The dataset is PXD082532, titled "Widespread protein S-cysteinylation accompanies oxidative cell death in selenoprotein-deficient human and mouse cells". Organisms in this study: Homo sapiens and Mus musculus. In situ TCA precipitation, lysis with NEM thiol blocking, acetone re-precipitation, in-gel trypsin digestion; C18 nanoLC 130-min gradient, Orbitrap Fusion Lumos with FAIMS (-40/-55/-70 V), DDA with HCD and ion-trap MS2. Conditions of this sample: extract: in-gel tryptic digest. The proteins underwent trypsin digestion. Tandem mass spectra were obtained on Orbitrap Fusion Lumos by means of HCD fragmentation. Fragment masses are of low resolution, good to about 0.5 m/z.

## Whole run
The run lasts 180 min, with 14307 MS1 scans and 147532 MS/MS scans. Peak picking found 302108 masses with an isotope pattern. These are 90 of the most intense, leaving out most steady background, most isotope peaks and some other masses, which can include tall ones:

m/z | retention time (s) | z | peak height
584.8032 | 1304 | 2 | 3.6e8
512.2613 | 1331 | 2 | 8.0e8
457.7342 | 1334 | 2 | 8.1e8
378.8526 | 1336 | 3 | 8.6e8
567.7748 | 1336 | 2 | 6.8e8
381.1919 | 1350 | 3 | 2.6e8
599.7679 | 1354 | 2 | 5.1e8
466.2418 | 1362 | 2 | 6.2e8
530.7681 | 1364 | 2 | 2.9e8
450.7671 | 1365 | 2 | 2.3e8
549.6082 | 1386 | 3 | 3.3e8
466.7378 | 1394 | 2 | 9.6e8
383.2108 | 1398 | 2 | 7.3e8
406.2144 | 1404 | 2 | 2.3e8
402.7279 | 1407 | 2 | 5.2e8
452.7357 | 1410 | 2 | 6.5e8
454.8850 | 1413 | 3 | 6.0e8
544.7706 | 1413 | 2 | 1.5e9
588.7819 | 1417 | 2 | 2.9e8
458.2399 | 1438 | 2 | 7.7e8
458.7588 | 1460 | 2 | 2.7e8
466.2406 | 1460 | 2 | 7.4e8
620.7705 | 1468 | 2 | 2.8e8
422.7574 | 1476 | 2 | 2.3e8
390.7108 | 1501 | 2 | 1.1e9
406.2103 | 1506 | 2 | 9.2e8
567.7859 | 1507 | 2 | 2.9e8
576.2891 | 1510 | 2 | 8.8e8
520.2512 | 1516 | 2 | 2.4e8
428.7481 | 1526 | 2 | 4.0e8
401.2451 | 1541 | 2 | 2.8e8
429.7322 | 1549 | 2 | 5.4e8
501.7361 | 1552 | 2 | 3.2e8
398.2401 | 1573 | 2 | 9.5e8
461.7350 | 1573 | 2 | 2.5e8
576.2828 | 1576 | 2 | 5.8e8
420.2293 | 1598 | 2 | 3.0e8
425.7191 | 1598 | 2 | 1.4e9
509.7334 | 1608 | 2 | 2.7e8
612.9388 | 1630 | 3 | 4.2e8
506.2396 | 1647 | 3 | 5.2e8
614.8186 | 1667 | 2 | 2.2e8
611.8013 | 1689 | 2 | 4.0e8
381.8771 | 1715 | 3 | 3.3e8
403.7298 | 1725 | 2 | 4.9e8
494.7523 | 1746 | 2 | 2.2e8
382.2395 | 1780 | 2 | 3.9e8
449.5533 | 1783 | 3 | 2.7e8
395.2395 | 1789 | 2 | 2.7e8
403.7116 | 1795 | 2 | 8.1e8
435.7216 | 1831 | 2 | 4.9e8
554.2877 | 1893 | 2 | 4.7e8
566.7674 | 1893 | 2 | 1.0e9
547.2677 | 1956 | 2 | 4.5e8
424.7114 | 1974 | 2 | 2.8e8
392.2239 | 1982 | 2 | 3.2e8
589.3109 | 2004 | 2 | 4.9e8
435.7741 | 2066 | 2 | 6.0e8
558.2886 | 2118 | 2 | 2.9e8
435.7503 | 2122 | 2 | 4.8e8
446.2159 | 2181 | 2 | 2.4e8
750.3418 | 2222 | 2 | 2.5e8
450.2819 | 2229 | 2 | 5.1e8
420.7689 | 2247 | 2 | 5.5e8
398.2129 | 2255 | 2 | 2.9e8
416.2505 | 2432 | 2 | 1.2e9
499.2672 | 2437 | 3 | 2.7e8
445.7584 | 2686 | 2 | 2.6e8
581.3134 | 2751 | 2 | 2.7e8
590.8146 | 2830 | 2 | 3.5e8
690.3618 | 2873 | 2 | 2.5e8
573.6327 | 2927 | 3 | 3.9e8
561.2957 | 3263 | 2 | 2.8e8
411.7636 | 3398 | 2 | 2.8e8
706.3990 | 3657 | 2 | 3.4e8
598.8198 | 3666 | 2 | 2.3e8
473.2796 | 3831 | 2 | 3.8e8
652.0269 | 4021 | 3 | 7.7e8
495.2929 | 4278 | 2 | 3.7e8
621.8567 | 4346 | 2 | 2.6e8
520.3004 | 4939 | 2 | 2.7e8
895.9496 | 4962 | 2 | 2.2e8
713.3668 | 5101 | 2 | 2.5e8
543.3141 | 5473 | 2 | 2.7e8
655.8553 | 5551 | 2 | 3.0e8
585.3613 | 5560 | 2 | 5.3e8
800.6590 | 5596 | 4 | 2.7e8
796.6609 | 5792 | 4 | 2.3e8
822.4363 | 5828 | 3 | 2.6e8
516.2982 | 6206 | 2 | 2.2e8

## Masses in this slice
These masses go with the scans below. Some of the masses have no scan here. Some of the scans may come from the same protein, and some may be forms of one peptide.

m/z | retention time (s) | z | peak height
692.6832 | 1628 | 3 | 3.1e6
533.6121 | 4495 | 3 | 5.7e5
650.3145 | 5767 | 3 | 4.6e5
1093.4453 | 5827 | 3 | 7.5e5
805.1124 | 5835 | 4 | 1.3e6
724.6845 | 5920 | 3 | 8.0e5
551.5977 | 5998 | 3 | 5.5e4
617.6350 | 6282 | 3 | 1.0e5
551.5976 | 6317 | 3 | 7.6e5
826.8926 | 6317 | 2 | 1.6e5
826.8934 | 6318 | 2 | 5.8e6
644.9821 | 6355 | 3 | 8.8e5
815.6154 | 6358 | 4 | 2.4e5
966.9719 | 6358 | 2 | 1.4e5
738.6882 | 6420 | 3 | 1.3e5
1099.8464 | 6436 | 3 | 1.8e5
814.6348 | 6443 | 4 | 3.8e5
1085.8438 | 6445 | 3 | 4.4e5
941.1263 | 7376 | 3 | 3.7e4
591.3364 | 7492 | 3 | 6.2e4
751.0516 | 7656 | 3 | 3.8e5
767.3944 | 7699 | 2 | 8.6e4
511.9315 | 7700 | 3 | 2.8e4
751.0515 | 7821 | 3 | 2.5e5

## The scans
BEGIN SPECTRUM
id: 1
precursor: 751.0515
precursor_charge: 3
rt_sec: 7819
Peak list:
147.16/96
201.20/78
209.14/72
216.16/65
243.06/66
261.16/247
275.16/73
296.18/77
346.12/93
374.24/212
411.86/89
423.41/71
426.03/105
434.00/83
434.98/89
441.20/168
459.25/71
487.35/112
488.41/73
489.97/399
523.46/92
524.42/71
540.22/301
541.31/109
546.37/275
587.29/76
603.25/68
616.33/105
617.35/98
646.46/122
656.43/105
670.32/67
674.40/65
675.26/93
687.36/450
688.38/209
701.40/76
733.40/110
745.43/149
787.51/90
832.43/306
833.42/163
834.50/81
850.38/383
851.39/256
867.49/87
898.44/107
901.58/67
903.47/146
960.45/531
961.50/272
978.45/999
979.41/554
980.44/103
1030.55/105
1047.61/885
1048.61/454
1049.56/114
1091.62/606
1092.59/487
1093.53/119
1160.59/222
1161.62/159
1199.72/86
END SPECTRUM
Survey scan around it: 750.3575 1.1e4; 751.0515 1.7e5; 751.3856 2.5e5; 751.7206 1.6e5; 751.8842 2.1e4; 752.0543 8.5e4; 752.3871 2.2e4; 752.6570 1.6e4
What each peak is:
147.16	y1 +K
261.16	y2 +N
374.24	y3 +L
487.35	y4 +L
616.33	y5 +E
745.43	y6 +E
832.43	y7 +S
903.47	y8 +A
1047.61	y10 +SG
1160.59	y11 +L
441.20	b3 +[Acetyl]-NFH
540.22	b4 +V
687.36	b5 +F
850.38	b6 +Y
426.03	b6(2+)
978.45	b7 +Q
489.97	b7(2+)
1091.62	b8 +L
546.37	b8(2+)
646.46	b10(2+) +LS
675.26	b11(2+) +G
243.06	y2-H2O
1030.55	y10-NH3
670.32	b5-NH3
960.45	y9 or b7-H2O
541.31	b4 13C
688.38	b5 13C
833.42	y7 13C
851.39	b6 13C
979.41	b7 13C
1048.61	y10 13C
1092.59	b8 13C
1161.62	y11 13C
Rank 1: [Acetyl]-NFHVFYQLLSGASEELLNK [tentative, 40%]
Protein: Unconventional myosin-Ib (MYO1B, O43795, Homo sapiens), if the peptide is right

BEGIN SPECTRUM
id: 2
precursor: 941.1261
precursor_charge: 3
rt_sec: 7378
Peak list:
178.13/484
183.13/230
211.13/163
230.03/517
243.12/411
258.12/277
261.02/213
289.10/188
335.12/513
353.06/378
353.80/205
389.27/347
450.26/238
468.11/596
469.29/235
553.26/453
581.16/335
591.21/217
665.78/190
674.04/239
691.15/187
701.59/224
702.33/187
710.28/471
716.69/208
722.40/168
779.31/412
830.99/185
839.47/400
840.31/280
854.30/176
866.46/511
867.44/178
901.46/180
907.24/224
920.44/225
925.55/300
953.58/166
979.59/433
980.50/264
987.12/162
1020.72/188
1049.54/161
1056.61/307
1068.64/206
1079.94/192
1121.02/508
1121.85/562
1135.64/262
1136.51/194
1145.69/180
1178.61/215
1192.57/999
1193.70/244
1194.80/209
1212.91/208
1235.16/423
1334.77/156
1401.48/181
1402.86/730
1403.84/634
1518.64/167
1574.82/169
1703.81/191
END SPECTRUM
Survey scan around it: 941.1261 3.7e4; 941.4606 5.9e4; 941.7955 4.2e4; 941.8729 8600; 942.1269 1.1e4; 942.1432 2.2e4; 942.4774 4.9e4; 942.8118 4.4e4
What each peak is:
389.27	y3 +LEK
779.31	y6 +NYL
866.46	y7 +S
979.59	y8 +I
1135.64	y10 +GV
1192.57	y11 +G
1402.86	y13 +PL
702.33	y13(2+)
1574.82	y15 +GD
925.55	y17(2+) +FK
1056.61	y19(2+) +FD
1121.02	y20(2+) +E
1235.16	y22(2+) +DI
353.06	b2 +[Acetyl]-YM[Oxidation]
468.11	b3 +D
581.16	b4 +I
710.28	b5 +E
258.12	y2-H2O
335.12	b2-H2O
1401.48	b11-H2O
178.13	a1
553.26	a4
469.29	b3 13C
867.44	y7 13C
980.50	y8 13C
1136.51	y10 13C
1193.70	y11 13C
1403.84	y13 13C
Rank 1: [Acetyl]-YM[Oxidation]DIEFDFKGDPLGGVISNYLLEK [fairly confident, 85%]
Protein: Unconventional myosin-Ib (MYO1B, O43795, Homo sapiens)

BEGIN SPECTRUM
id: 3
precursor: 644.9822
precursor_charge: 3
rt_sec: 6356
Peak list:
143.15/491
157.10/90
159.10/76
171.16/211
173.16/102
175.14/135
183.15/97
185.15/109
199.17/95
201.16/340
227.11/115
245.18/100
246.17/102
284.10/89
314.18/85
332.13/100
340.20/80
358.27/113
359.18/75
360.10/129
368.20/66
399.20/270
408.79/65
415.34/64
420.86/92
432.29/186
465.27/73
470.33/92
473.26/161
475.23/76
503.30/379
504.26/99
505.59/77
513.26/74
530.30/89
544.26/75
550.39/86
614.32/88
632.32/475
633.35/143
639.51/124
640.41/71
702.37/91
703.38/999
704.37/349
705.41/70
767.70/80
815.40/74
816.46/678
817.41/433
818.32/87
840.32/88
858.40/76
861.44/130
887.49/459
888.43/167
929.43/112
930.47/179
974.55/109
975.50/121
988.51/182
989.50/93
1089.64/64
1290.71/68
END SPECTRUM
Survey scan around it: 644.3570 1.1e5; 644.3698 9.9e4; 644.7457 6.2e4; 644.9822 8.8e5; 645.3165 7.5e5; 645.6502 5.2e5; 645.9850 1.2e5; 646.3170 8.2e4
What each peak is:
175.14	y1 +R
246.17	y2 +A
432.29	y3 +W
503.30	y4 +A
632.32	y5 +E
703.38	y6 +A
816.46	y7 +I
408.79	y7(2+)
887.49	y8 +A
988.51	y9 +T
1089.64	y10 +T
1290.71	y12 +SN
171.16	b2 +AV
399.20	b3 +C[Nethylmaleimide]
530.30	b4 +M
473.26	b8(2+)
157.10	y1-H2O
415.34	y3-NH3
614.32	y5-H2O
550.39	b10-H2O(2+)
143.15	a2
702.37	y13(2+) or a6
159.10	immonium W
504.26	y4 13C
633.35	y5 13C
704.37	y6 13C
817.41	y7 13C
888.43	y8 13C
989.50	y9 13C
Rank 1: AVC[Nethylmaleimide]MLSNTTAIAEAWAR [confident, 99%]
Protein: Tubulin alpha-1B chain (TUBA1B, P68363, Homo sapiens) (or a close relative)

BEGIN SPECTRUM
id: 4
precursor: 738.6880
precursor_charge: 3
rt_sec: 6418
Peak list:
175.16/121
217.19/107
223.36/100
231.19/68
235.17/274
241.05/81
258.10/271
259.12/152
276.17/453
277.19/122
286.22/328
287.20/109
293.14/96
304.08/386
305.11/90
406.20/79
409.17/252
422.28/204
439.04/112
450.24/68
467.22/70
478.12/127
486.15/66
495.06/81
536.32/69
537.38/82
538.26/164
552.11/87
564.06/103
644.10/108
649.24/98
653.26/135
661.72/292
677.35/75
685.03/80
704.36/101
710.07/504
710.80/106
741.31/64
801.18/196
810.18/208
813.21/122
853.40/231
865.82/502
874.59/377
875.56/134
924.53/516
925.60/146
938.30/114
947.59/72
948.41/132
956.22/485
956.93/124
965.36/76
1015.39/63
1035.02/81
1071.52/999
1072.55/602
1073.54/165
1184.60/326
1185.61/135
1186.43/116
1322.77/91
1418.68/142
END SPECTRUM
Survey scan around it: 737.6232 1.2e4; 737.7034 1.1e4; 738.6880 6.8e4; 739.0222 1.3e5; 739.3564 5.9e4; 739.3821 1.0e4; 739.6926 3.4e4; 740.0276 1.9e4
What each peak is:
175.16	y1 +R
409.17	y3 +AY
538.26	y4 +E
653.26	y5 +D
853.40	y7 +LS
924.53	y8 +A
1071.52	y9 +F
536.32	y9(2+)
1184.60	y10 +I
661.72	y11(2+) +H
1418.68	y12 +P
710.07	y12(2+)
810.18	y14(2+) +LS
874.59	y15(2+) +E
956.22	y16(2+) +Y
304.08	b2 +[Acetyl]-NF
467.22	b3 +Y
450.24	b3-NH3
276.17	a2
925.60	y8 13C
1072.55	y9 13C
1185.61	y10 13C
Rank 1: [Acetyl]-NFYELSPHIFALSDEAYR [tentative, 60%]
Protein: Unconventional myosin-Ib (MYO1B, O43795, Homo sapiens), if the peptide is right

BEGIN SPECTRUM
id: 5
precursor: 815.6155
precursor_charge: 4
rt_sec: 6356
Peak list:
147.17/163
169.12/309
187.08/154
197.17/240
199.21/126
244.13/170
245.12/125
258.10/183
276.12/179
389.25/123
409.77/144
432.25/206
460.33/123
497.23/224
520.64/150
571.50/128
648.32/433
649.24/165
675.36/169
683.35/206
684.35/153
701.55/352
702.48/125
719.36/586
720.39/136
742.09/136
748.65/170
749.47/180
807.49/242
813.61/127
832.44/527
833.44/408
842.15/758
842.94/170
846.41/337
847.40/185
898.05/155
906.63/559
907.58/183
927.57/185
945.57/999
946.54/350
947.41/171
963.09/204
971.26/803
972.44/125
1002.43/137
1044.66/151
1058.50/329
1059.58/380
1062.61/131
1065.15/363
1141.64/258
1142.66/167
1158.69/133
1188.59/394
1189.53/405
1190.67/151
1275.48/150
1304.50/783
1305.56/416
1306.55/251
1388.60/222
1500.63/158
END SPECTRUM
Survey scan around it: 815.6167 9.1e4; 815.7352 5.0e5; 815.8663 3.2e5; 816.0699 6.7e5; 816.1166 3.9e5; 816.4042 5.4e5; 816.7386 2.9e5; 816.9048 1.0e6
What each peak is:
147.17	y1 +K
276.12	y2 +E
389.25	y3 +L
460.33	y4 +A
1062.61	y9
675.36	y12(2+) +SEA
813.61	y14(2+) +EF
842.15	y15(2+) +G
971.26	y17(2+) +EE
1065.15	y19(2+) +GM
1500.63	y26(2+)
497.23	b4
683.35	b5 +W
846.41	b6 +Y
945.57	b7 +V
1002.43	b8 +G
1188.59	b10 +EG
258.10	y2-H2O
927.57	b7-H2O
906.63	y16(2+) or y8
847.40	b6 13C
946.54	b7 13C
Rank 1: [Acetyl]-AFVHWYVGEGMEEGEFSEAREDMAALEK [tentative, 45%]
Protein: Tubulin alpha-1B chain (TUBA1B, P68363, Homo sapiens) (or a close relative), if the peptide is right

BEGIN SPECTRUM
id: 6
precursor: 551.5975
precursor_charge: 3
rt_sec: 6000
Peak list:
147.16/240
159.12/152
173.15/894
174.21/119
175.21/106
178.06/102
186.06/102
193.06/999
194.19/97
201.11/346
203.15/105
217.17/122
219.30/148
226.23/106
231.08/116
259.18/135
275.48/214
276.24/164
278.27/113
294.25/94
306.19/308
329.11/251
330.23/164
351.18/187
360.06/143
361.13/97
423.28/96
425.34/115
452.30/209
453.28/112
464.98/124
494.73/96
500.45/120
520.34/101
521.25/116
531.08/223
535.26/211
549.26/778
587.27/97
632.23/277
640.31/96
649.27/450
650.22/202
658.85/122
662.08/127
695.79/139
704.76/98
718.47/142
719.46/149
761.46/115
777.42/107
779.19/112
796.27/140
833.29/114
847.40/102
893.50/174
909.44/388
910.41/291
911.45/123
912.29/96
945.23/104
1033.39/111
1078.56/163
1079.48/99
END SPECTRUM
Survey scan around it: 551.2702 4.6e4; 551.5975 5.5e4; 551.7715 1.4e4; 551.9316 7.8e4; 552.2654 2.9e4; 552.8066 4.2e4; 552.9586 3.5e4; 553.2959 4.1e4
What each peak is:
147.16	y1 +K
294.25	y2 +F
351.18	y3 +G
452.30	y4 +T
549.26	y5 +P
777.42	y6 +C[Nethylmaleimide]
1078.56	y8 +DW
201.11	b2 +SI
329.11	b3 +Q
173.15	a2
159.12	immonium W
1079.48	y8 13C
Rank 1: SIQFVDWC[Nethylmaleimide]PTGFK [confident, 99%]
Protein: Tubulin alpha-1B chain (TUBA1B, P68363, Homo sapiens) (or a close relative)

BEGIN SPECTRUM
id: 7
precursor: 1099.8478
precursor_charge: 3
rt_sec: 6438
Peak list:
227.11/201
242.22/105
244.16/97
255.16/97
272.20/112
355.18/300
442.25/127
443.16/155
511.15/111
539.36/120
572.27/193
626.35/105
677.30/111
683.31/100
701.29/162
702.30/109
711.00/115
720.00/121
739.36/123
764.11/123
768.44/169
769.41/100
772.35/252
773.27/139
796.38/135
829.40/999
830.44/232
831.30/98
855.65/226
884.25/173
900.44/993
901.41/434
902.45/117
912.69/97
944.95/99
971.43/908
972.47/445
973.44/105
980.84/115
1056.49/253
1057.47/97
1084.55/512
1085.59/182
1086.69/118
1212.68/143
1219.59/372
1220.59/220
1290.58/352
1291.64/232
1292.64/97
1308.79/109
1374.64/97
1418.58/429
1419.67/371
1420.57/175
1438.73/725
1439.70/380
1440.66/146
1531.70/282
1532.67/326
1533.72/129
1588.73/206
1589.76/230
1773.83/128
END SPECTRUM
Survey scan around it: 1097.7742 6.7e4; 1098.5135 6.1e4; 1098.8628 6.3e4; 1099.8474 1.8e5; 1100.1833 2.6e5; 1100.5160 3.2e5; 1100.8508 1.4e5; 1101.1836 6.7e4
What each peak is: no ion series assigned
Rank 1: no confident match

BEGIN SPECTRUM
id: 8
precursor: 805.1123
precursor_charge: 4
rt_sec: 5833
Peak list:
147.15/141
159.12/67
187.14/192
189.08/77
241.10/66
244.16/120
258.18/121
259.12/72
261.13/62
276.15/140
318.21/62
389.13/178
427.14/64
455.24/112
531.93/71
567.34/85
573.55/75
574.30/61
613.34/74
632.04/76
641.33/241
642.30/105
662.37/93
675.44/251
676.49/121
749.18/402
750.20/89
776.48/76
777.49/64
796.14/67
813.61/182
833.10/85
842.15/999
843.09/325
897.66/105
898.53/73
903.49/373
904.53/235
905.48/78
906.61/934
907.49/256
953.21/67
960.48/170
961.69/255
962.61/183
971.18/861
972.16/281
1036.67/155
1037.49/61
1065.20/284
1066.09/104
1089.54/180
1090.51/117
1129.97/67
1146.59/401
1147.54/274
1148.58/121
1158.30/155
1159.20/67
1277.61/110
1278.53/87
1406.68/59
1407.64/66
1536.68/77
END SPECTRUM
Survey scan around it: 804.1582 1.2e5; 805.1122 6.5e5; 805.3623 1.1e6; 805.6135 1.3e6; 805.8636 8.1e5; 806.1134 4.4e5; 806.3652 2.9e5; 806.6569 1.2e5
What each peak is:
147.15	y1 +K
276.15	y2 +E
662.37	y6
531.93	y9(2+) +RED
567.34	y10(2+) +A
632.04	y11(2+) +E
675.44	y12(2+) +S
749.18	y13(2+) +F
813.61	y14(2+) +E
842.15	y15(2+) +G
906.61	y16(2+) +E
971.18	y17(2+) +E
1036.67	y18(2+) +M
1065.20	y19(2+) +G
1129.97	y20(2+) +E
1158.30	y21(2+) +G
318.21	b3 +AFV
455.24	b4 +H
641.33	b5 +W
903.49	b7 +YV
960.48	b8 +G
1089.54	b9 +E
1146.59	b10 +G
1277.61	b11 +M
1406.68	b12 +E
258.18	y2-H2O
833.10	y15-H2O(2+)
897.66	y16-H2O(2+)
613.34	a5
776.48	a6
389.13	y3 or y7(2+)
159.12	immonium W
642.30	b5 13C
904.53	b7 13C
1090.51	b9 13C
1147.54	b10 13C
Rank 1: AFVHWYVGEGMEEGEFSEAREDMAALEK [confident, 99%]
Protein: Tubulin alpha-1B chain (TUBA1B, P68363, Homo sapiens) (or a close relative)

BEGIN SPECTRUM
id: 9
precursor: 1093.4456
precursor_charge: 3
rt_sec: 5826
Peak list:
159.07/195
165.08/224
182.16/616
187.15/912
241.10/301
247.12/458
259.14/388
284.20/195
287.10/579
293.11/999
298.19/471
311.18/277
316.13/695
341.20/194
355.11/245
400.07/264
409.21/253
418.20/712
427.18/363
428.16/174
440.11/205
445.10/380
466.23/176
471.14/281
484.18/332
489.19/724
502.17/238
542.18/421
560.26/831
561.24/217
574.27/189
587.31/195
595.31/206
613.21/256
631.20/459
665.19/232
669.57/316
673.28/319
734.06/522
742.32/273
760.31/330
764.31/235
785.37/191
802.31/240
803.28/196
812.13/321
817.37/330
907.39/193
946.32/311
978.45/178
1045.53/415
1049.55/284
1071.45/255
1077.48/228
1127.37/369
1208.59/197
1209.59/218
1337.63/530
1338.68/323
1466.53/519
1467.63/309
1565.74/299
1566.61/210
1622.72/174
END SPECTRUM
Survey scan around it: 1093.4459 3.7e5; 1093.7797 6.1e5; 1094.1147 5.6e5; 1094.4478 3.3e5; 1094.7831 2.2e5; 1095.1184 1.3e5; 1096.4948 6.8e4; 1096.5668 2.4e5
What each peak is:
182.16	y1 +Y
311.18	y2 +E
440.11	y3 +E
1127.37	y10
287.10	b2 +[Acetyl]-ED
418.20	b3 +M
489.19	b4 +A
560.26	b5 +A
673.28	b6 +L
802.31	b7 +E
1045.53	b9 +KD
1208.59	b10 +Y
1337.63	b11 +E
669.57	b11(2+)
1466.53	b12 +E
734.06	b12(2+)
1565.74	b13 +V
1622.72	b14 +G
812.13	b14(2+)
165.08	y1-NH3
471.14	b4-H2O
785.37	b7-NH3
259.14	a2
561.24	b5 13C
1338.68	b11 13C
1467.63	b12 13C
1566.61	b13 13C
Rank 1: [Acetyl]-EDMAALEKDYEEVGVDSVEGEGEEEGEEY [fairly confident, 90%]
Protein: Tubulin alpha-1B chain (TUBA1B, P68363, Homo sapiens) (or a close relative)

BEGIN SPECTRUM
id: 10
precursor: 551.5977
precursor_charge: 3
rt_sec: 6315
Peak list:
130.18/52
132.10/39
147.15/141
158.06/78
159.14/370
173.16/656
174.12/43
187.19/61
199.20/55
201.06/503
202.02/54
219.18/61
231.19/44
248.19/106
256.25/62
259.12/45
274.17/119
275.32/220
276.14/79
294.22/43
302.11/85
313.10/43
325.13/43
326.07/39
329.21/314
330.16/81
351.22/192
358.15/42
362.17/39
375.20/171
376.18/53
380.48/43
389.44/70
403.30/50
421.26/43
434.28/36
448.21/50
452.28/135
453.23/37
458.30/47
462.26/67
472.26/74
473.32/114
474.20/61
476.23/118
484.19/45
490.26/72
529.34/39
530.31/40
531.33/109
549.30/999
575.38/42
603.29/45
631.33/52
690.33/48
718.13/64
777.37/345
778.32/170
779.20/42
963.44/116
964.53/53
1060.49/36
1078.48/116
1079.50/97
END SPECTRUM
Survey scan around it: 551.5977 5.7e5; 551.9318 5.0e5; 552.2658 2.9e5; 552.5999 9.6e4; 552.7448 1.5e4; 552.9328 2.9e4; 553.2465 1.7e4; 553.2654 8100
Same precursor as scan 6, but 5 min later. Recurring here: that scan's b3, y1, y2, y3, y4, y5, y6 and y8.
What each peak is:
147.15	y1 +K
294.22	y2 +F
351.22	y3 +G
452.28	y4 +T
549.30	y5 +P
275.32	y5(2+)
777.37	y6 +C[Nethylmaleimide]
389.44	y6(2+)
963.44	y7 +W
1078.48	y8 +D
201.06	b2 +SI
329.21	b3 +Q
476.23	b4 +F
575.38	b5 +V
690.33	b6 +D
434.28	y4-H2O
473.32	y7-H2O(2+)
1060.49	y8-H2O
458.30	b4-H2O
173.16	a2
159.14	immonium W
453.23	y4 13C
778.32	y6 13C
964.53	y7 13C
1079.50	y8 13C
Rank 1: SIQFVDWC[Nethylmaleimide]PTGFK [confident, 99%]
Protein: Tubulin alpha-1B chain (TUBA1B, P68363, Homo sapiens) (or a close relative)

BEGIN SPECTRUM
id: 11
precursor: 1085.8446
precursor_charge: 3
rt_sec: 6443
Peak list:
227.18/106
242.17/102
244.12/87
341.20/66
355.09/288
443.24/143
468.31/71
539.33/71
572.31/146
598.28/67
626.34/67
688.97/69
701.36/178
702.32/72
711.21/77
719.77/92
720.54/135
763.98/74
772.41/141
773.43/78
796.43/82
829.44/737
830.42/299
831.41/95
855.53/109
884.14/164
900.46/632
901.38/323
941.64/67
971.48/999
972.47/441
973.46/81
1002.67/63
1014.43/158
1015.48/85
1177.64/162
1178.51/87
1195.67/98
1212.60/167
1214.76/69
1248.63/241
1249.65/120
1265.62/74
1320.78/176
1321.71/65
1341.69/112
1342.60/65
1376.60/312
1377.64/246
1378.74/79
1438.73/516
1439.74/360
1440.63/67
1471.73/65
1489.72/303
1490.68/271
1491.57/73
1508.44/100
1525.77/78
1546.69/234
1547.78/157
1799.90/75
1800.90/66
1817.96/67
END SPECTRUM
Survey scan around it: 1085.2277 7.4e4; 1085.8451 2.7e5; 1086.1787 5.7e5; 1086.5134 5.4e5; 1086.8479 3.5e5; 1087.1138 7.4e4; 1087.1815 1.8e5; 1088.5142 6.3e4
What each peak is:
443.24	y5
572.31	y6 +E
701.36	y7 +E
772.41	y8 +A
829.44	y9 +G
900.46	y10 +A
971.48	y11 +A
1212.60	y13 +QL
1341.69	y14 +E
1438.73	y15 +P
719.77	y15(2+)
1525.77	y16 +S
855.53	y18(2+) +PS
884.14	y19(2+) +G
1014.43	b9
1177.64	b10 +Y
1248.63	b11 +A
1376.60	b12 +Q
688.97	b12(2+)
1489.72	b13 +L
1546.69	b14 +G
1817.96	b17 +PSS
1195.67	y13-NH3
355.09	b4-H2O
1471.73	b13-H2O
1799.90	b17-H2O
702.32	y7 13C
773.43	y8 13C
830.42	y9 13C
901.38	y10 13C
972.47	y11 13C
1015.48	b9 13C
1249.65	b11 13C
1377.64	b12 13C
1439.74	y15 13C
1490.68	b13 13C
1547.78	b14 13C
1800.90	b17-H2O 13C
Rank 1: DSLGDFIEHYAQLGPSSPEQLAAGAEEGGGPR [confident, 98%]
Protein: Transcriptional regulator protein Pur-beta (PURB, Q96QR8, Homo sapiens)

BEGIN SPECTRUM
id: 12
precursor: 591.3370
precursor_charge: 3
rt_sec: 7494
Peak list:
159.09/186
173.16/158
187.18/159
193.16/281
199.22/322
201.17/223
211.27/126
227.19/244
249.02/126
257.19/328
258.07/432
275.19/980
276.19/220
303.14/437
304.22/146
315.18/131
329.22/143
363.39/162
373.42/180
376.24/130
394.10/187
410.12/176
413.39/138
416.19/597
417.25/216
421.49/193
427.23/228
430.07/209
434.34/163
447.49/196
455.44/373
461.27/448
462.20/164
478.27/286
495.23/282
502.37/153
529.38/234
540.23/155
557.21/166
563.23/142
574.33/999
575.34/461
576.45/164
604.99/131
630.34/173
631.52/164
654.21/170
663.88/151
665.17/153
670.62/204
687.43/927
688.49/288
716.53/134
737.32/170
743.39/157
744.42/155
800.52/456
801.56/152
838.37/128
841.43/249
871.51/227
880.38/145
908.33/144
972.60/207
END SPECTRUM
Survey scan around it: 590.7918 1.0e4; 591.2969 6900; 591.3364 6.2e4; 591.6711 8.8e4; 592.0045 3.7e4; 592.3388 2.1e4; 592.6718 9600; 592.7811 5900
What each peak is:
275.19	y2 +QK
461.27	y4 +AD
574.33	y5 +L
687.43	y6 +L
800.52	y7 +L
303.14	b2 +[Acetyl]-IF
416.19	b3 +L
529.38	b4 +L
630.34	b5 +T
972.60	b8 +NNN
257.19	y2-H2O
417.25	b3 13C
462.20	y4 13C
575.34	y5 13C
688.49	y6 13C
801.56	y7 13C
Rank 1: [Acetyl]-IFLLTNNNLLLADQK [fairly confident, 85%]
Protein: Unconventional myosin-Ib (MYO1B, O43795, Homo sapiens)

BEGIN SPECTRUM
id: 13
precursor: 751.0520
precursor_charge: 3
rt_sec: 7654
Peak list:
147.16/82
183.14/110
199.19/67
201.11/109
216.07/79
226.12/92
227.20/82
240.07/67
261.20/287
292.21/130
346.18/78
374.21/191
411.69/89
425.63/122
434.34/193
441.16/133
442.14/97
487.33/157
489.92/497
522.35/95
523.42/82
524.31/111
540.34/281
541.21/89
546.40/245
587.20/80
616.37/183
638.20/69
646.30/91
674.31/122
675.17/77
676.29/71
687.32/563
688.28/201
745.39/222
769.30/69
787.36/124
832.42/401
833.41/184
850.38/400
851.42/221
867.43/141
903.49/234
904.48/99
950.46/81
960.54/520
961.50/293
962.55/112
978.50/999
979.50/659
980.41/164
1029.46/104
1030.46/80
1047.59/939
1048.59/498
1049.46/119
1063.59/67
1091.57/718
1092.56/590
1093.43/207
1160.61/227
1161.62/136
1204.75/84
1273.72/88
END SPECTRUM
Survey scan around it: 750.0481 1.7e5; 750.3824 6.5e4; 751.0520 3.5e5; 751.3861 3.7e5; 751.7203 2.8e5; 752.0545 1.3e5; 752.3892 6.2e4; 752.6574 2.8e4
What each peak is:
147.16	y1 +K
261.20	y2 +N
374.21	y3 +L
487.33	y4 +L
616.37	y5 +E
745.39	y6 +E
832.42	y7 +S
903.49	y8 +A
960.54	y9 +G
1047.59	y10 +S
524.31	y10(2+)
1160.61	y11 +L
1273.72	y12 +L
441.16	b3 +[Acetyl]-NFH
540.34	b4 +V
687.32	b5 +F
850.38	b6 +Y
425.63	b6(2+)
978.50	b7 +Q
489.92	b7(2+)
1091.57	b8 +L
546.40	b8(2+)
1204.75	b9 +L
646.30	b10(2+) +S
522.35	b4-H2O
950.46	a7
1063.59	a8
541.21	b4 13C
688.28	b5 13C
851.42	b6 13C
904.48	y8 13C
961.50	y9 13C
979.50	b7 13C
1048.59	y10 13C
1092.56	b8 13C
1161.62	y11 13C
Rank 1: [Acetyl]-NFHVFYQLLSGASEELLNK [tentative, 45%]
Protein: Unconventional myosin-Ib (MYO1B, O43795, Homo sapiens), if the peptide is right

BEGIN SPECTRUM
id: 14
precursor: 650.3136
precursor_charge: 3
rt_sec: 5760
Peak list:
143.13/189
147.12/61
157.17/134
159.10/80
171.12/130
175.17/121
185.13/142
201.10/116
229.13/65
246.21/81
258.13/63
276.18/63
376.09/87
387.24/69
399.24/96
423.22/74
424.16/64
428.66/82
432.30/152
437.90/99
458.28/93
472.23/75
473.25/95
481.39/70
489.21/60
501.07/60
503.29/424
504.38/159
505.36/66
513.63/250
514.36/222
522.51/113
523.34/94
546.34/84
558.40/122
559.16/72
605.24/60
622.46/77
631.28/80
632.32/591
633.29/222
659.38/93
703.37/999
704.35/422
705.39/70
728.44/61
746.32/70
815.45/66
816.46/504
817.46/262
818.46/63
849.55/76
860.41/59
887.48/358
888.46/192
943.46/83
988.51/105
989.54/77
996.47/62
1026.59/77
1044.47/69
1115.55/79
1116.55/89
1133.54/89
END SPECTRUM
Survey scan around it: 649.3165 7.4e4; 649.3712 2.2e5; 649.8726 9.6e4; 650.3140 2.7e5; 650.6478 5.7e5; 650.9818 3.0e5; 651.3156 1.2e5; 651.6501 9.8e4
Compared with scan 3, the neutral mass is about 15.99 Da heavier. The peaks in common include scan 3's y2, y3, y4, y5, y6, y7, y8 and y9. Moved by the same mass, divided by the ion's charge: that scan's b4 to 546.34, b8(2+) to 481.39.
What each peak is:
175.17	y1 +R
246.21	y2 +A
432.30	y3 +W
503.29	y4 +A
632.32	y5 +E
703.37	y6 +A
816.46	y7 +I
887.48	y8 +A
988.51	y9 +T
171.12	b2 +AV
399.24	b3 +C[Nethylmaleimide]
546.34	b4 +M[Oxidation]
746.32	b6 +LS
860.41	b7 +N
481.39	b8(2+) +T
1133.54	b10 +TA
157.17	y1-H2O
229.13	y2-NH3
943.46	b8-H2O
472.23	b8-H2O(2+)
1044.47	b9-H2O
1115.55	b10-H2O
558.40	b10-H2O(2+)
143.13	a2
631.28	a5
659.38	b5 or b12(2+)
159.10	immonium W
504.38	y4 13C
633.29	y5 13C
704.35	y6 13C
817.46	y7 13C
888.46	y8 13C
989.54	y9 13C
Rank 1: AVC[Nethylmaleimide]M[Oxidation]LSNTTAIAEAWAR [confident, 99%]
Protein: Tubulin alpha-1B chain (TUBA1B, P68363, Homo sapiens) (or a close relative)

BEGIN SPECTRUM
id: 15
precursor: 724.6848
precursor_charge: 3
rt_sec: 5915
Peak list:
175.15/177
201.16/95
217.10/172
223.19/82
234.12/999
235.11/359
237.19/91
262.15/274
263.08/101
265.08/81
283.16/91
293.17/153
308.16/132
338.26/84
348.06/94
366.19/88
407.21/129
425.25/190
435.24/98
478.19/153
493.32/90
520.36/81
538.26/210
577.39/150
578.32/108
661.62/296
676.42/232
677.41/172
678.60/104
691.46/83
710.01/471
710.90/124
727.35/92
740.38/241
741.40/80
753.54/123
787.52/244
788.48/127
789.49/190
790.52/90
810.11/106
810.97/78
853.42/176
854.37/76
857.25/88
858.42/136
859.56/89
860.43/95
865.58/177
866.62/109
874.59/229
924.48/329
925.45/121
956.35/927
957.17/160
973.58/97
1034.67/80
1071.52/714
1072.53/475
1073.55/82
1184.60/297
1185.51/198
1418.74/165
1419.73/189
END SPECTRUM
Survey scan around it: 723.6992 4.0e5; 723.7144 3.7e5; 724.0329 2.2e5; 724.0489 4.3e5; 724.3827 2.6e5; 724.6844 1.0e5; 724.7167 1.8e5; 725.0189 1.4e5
What each peak is:
175.15	y1 +R
338.26	y2 +Y
538.26	y4 +EA
740.38	y6 +SD
853.42	y7 +L
924.48	y8 +A
1071.52	y9 +F
1184.60	y10 +I
661.62	y11(2+) +H
1418.74	y12 +P
710.01	y12(2+)
753.54	y13(2+) +S
810.11	y14(2+) +L
874.59	y15(2+) +E
956.35	y16(2+) +Y
262.15	b2 +NF
425.25	b3 +Y
865.58	y15-H2O(2+)
407.21	b3-H2O
234.12	a2
741.40	y6 13C
854.37	y7 13C
925.45	y8 13C
1072.53	y9 13C
1185.51	y10 13C
Rank 1: NFYELSPHIFALSDEAYR [confident, 99%]
Protein: Unconventional myosin-Ib (MYO1B, O43795, Homo sapiens)

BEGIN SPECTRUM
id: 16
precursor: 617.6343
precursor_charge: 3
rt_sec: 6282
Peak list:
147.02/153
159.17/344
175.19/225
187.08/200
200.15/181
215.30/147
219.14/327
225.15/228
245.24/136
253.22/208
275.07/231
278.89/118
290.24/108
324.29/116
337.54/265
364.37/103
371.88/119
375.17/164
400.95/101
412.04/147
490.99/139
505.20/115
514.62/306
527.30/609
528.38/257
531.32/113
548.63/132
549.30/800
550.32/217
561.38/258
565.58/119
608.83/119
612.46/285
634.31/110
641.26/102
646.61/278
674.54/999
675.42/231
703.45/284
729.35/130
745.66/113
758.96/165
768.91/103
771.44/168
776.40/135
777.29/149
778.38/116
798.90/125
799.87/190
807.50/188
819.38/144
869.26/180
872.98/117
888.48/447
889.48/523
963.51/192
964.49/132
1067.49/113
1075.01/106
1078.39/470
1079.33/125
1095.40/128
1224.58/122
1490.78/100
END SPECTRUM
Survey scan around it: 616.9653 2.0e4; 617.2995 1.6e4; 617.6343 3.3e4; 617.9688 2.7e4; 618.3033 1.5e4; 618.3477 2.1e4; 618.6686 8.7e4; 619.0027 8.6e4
Against scan 10, this peptide measures about 198.11 Da heavier. Recurring here: that scan's y1, y5, y6, y7 and y8. Shifted by that mass: that scan's b3 to 527.30 (b4 here), b4 to 674.54 (b5 here), b6 to 888.48 (b7 here).
What each peak is:
147.02	y1 +K
549.30	y5
777.29	y6 +C[Nethylmaleimide]
963.51	y7 +W
1078.39	y8 +D
200.15	b3(2+) +[Acetyl]-RSI
527.30	b4 +Q
674.54	b5 +F
888.48	b7 +VD
159.17	immonium W
528.38	b4 13C
550.32	y5 13C
675.42	b5 13C
964.49	y7 13C
1079.33	y8 13C
Rank 1: [Acetyl]-RSIQFVDWC[Nethylmaleimide]PTGFK [fairly confident, 85%]
Protein: Tubulin alpha-1B chain (TUBA1B, P68363, Homo sapiens) (or a close relative)

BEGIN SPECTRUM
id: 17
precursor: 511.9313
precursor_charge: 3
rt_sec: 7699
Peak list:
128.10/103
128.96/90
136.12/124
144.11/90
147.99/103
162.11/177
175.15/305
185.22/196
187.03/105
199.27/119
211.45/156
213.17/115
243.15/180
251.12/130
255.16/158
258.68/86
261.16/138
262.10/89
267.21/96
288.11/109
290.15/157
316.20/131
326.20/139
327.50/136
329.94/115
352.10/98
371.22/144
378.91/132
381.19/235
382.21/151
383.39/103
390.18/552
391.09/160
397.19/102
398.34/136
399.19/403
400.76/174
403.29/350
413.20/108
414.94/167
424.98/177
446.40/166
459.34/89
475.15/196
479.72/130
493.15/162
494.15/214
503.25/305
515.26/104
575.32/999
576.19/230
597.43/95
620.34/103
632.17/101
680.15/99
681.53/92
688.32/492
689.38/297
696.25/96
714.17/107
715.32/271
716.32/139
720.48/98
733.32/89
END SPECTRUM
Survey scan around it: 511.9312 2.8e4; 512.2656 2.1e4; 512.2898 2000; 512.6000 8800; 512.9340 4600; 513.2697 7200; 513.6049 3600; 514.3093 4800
What each peak is:
175.15	y1 +R
290.15	y2 +D
403.29	y3 +I
575.32	y5 +GD
688.32	y6 +L
261.16	b2 +[Acetyl]-FA
390.18	b3 +E
503.25	b4 +L
733.32	b6 +ET
243.15	b2-H2O
162.11	a1
391.09	b3 13C
576.19	y5 13C
Rank 1: [Acetyl]-FAELETILGDIDR [fairly confident, 85%]
Protein: Crooked neck-like protein 1 (CRNKL1, Q9BZJ0, Homo sapiens)

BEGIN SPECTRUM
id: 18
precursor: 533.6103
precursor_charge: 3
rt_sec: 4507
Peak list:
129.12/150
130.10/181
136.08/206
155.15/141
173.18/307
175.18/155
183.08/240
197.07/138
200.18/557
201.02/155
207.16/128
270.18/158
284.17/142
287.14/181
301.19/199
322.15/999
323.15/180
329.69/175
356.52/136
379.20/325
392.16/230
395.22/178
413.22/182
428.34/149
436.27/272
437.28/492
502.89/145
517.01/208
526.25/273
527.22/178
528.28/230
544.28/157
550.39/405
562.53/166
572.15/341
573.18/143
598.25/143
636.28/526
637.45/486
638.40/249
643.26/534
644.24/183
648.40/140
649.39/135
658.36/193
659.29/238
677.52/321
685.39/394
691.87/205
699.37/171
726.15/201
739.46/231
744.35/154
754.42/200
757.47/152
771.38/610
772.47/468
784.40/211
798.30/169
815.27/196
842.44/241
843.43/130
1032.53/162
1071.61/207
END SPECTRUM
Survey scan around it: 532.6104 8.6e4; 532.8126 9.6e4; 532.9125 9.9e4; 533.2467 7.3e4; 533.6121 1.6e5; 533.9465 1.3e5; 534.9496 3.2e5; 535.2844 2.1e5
What each peak is:
175.18	y1 +R
572.15	y4 +YYA
643.26	y5 +A
322.15	y5(2+)
771.38	y6 +Q
842.44	y7 +A
528.28	y9(2+) +NV
544.28	b5
658.36	b6 +N
757.47	b7 +V
379.20	b7(2+)
677.52	b12(2+)
392.16	y3-NH3
754.42	y6-NH3
526.25	b5-H2O
136.08	immonium Y
573.18	y4 13C
644.24	y5 13C
843.43	y7 13C
Rank 1: [Acetyl]-VSTTLNVAQAYYAR [leaning, 65%]
Protein: Unconventional myosin-Ib (MYO1B, O43795, Homo sapiens), if the peptide is right

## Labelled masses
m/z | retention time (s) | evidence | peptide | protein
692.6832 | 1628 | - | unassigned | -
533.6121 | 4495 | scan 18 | [Acetyl]-VSTTLNVAQAYYAR (uncertain) | MYO1B, if the peptide is right
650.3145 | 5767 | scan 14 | AVC[Nethylmaleimide]M[Oxidation]LSNTTAIAEAWAR | TUBA1B (or a close relative)
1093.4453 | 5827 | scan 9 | [Acetyl]-EDMAALEKDYEEVGVDSVEGEGEEEGEEY | TUBA1B (or a close relative)
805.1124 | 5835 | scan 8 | AFVHWYVGEGMEEGEFSEAREDMAALEK | TUBA1B (or a close relative)
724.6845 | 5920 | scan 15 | NFYELSPHIFALSDEAYR | MYO1B
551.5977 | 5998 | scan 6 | SIQFVDWC[Nethylmaleimide]PTGFK | TUBA1B (or a close relative)
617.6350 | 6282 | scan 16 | [Acetyl]-RSIQFVDWC[Nethylmaleimide]PTGFK | TUBA1B (or a close relative)
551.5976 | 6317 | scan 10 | SIQFVDWC[Nethylmaleimide]PTGFK | TUBA1B (or a close relative)
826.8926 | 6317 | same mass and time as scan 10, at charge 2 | SIQFVDWC[Nethylmaleimide]PTGFK | TUBA1B (or a close relative)
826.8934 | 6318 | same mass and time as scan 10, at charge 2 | SIQFVDWC[Nethylmaleimide]PTGFK | TUBA1B (or a close relative)
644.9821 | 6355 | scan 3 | AVC[Nethylmaleimide]MLSNTTAIAEAWAR | TUBA1B (or a close relative)
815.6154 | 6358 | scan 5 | [Acetyl]-AFVHWYVGEGMEEGEFSEAREDMAALEK (only a guess) | TUBA1B (or a close relative), if the peptide is right
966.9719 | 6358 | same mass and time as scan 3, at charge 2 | AVC[Nethylmaleimide]MLSNTTAIAEAWAR | TUBA1B (or a close relative)
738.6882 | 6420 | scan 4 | [Acetyl]-NFYELSPHIFALSDEAYR (uncertain) | MYO1B, if the peptide is right
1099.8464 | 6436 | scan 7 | unassigned | -
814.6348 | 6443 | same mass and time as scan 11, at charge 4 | DSLGDFIEHYAQLGPSSPEQLAAGAEEGGGPR | PURB
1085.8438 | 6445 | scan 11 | DSLGDFIEHYAQLGPSSPEQLAAGAEEGGGPR | PURB
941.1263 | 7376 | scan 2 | [Acetyl]-YM[Oxidation]DIEFDFKGDPLGGVISNYLLEK | MYO1B
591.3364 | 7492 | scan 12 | [Acetyl]-IFLLTNNNLLLADQK | MYO1B
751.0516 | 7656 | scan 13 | [Acetyl]-NFHVFYQLLSGASEELLNK (only a guess) | MYO1B, if the peptide is right
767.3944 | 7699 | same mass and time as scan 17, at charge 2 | [Acetyl]-FAELETILGDIDR | CRNKL1
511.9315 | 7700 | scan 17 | [Acetyl]-FAELETILGDIDR | CRNKL1
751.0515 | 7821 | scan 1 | [Acetyl]-NFHVFYQLLSGASEELLNK (only a guess) | MYO1B, if the peptide is right

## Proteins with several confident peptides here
- Scans 2, 12 and 15: 3 peptides of Unconventional myosin-Ib (MYO1B, O43795, Homo sapiens). These scans cover residues 76-93, 169-192 and 1007-1021 of its 1136 residues. Scans 1, 4, 13 and 18 may belong here too.
- Scans 3, 6, 8, 9, 10, 14 and 16: 5 peptides of Tubulin alpha-1B chain (TUBA1B, P68363, Homo sapiens). These scans cover residues 339-352, 374-390 and 403-451 of its 451 residues. Each could also come from a close relative. Scan 5 may belong here too.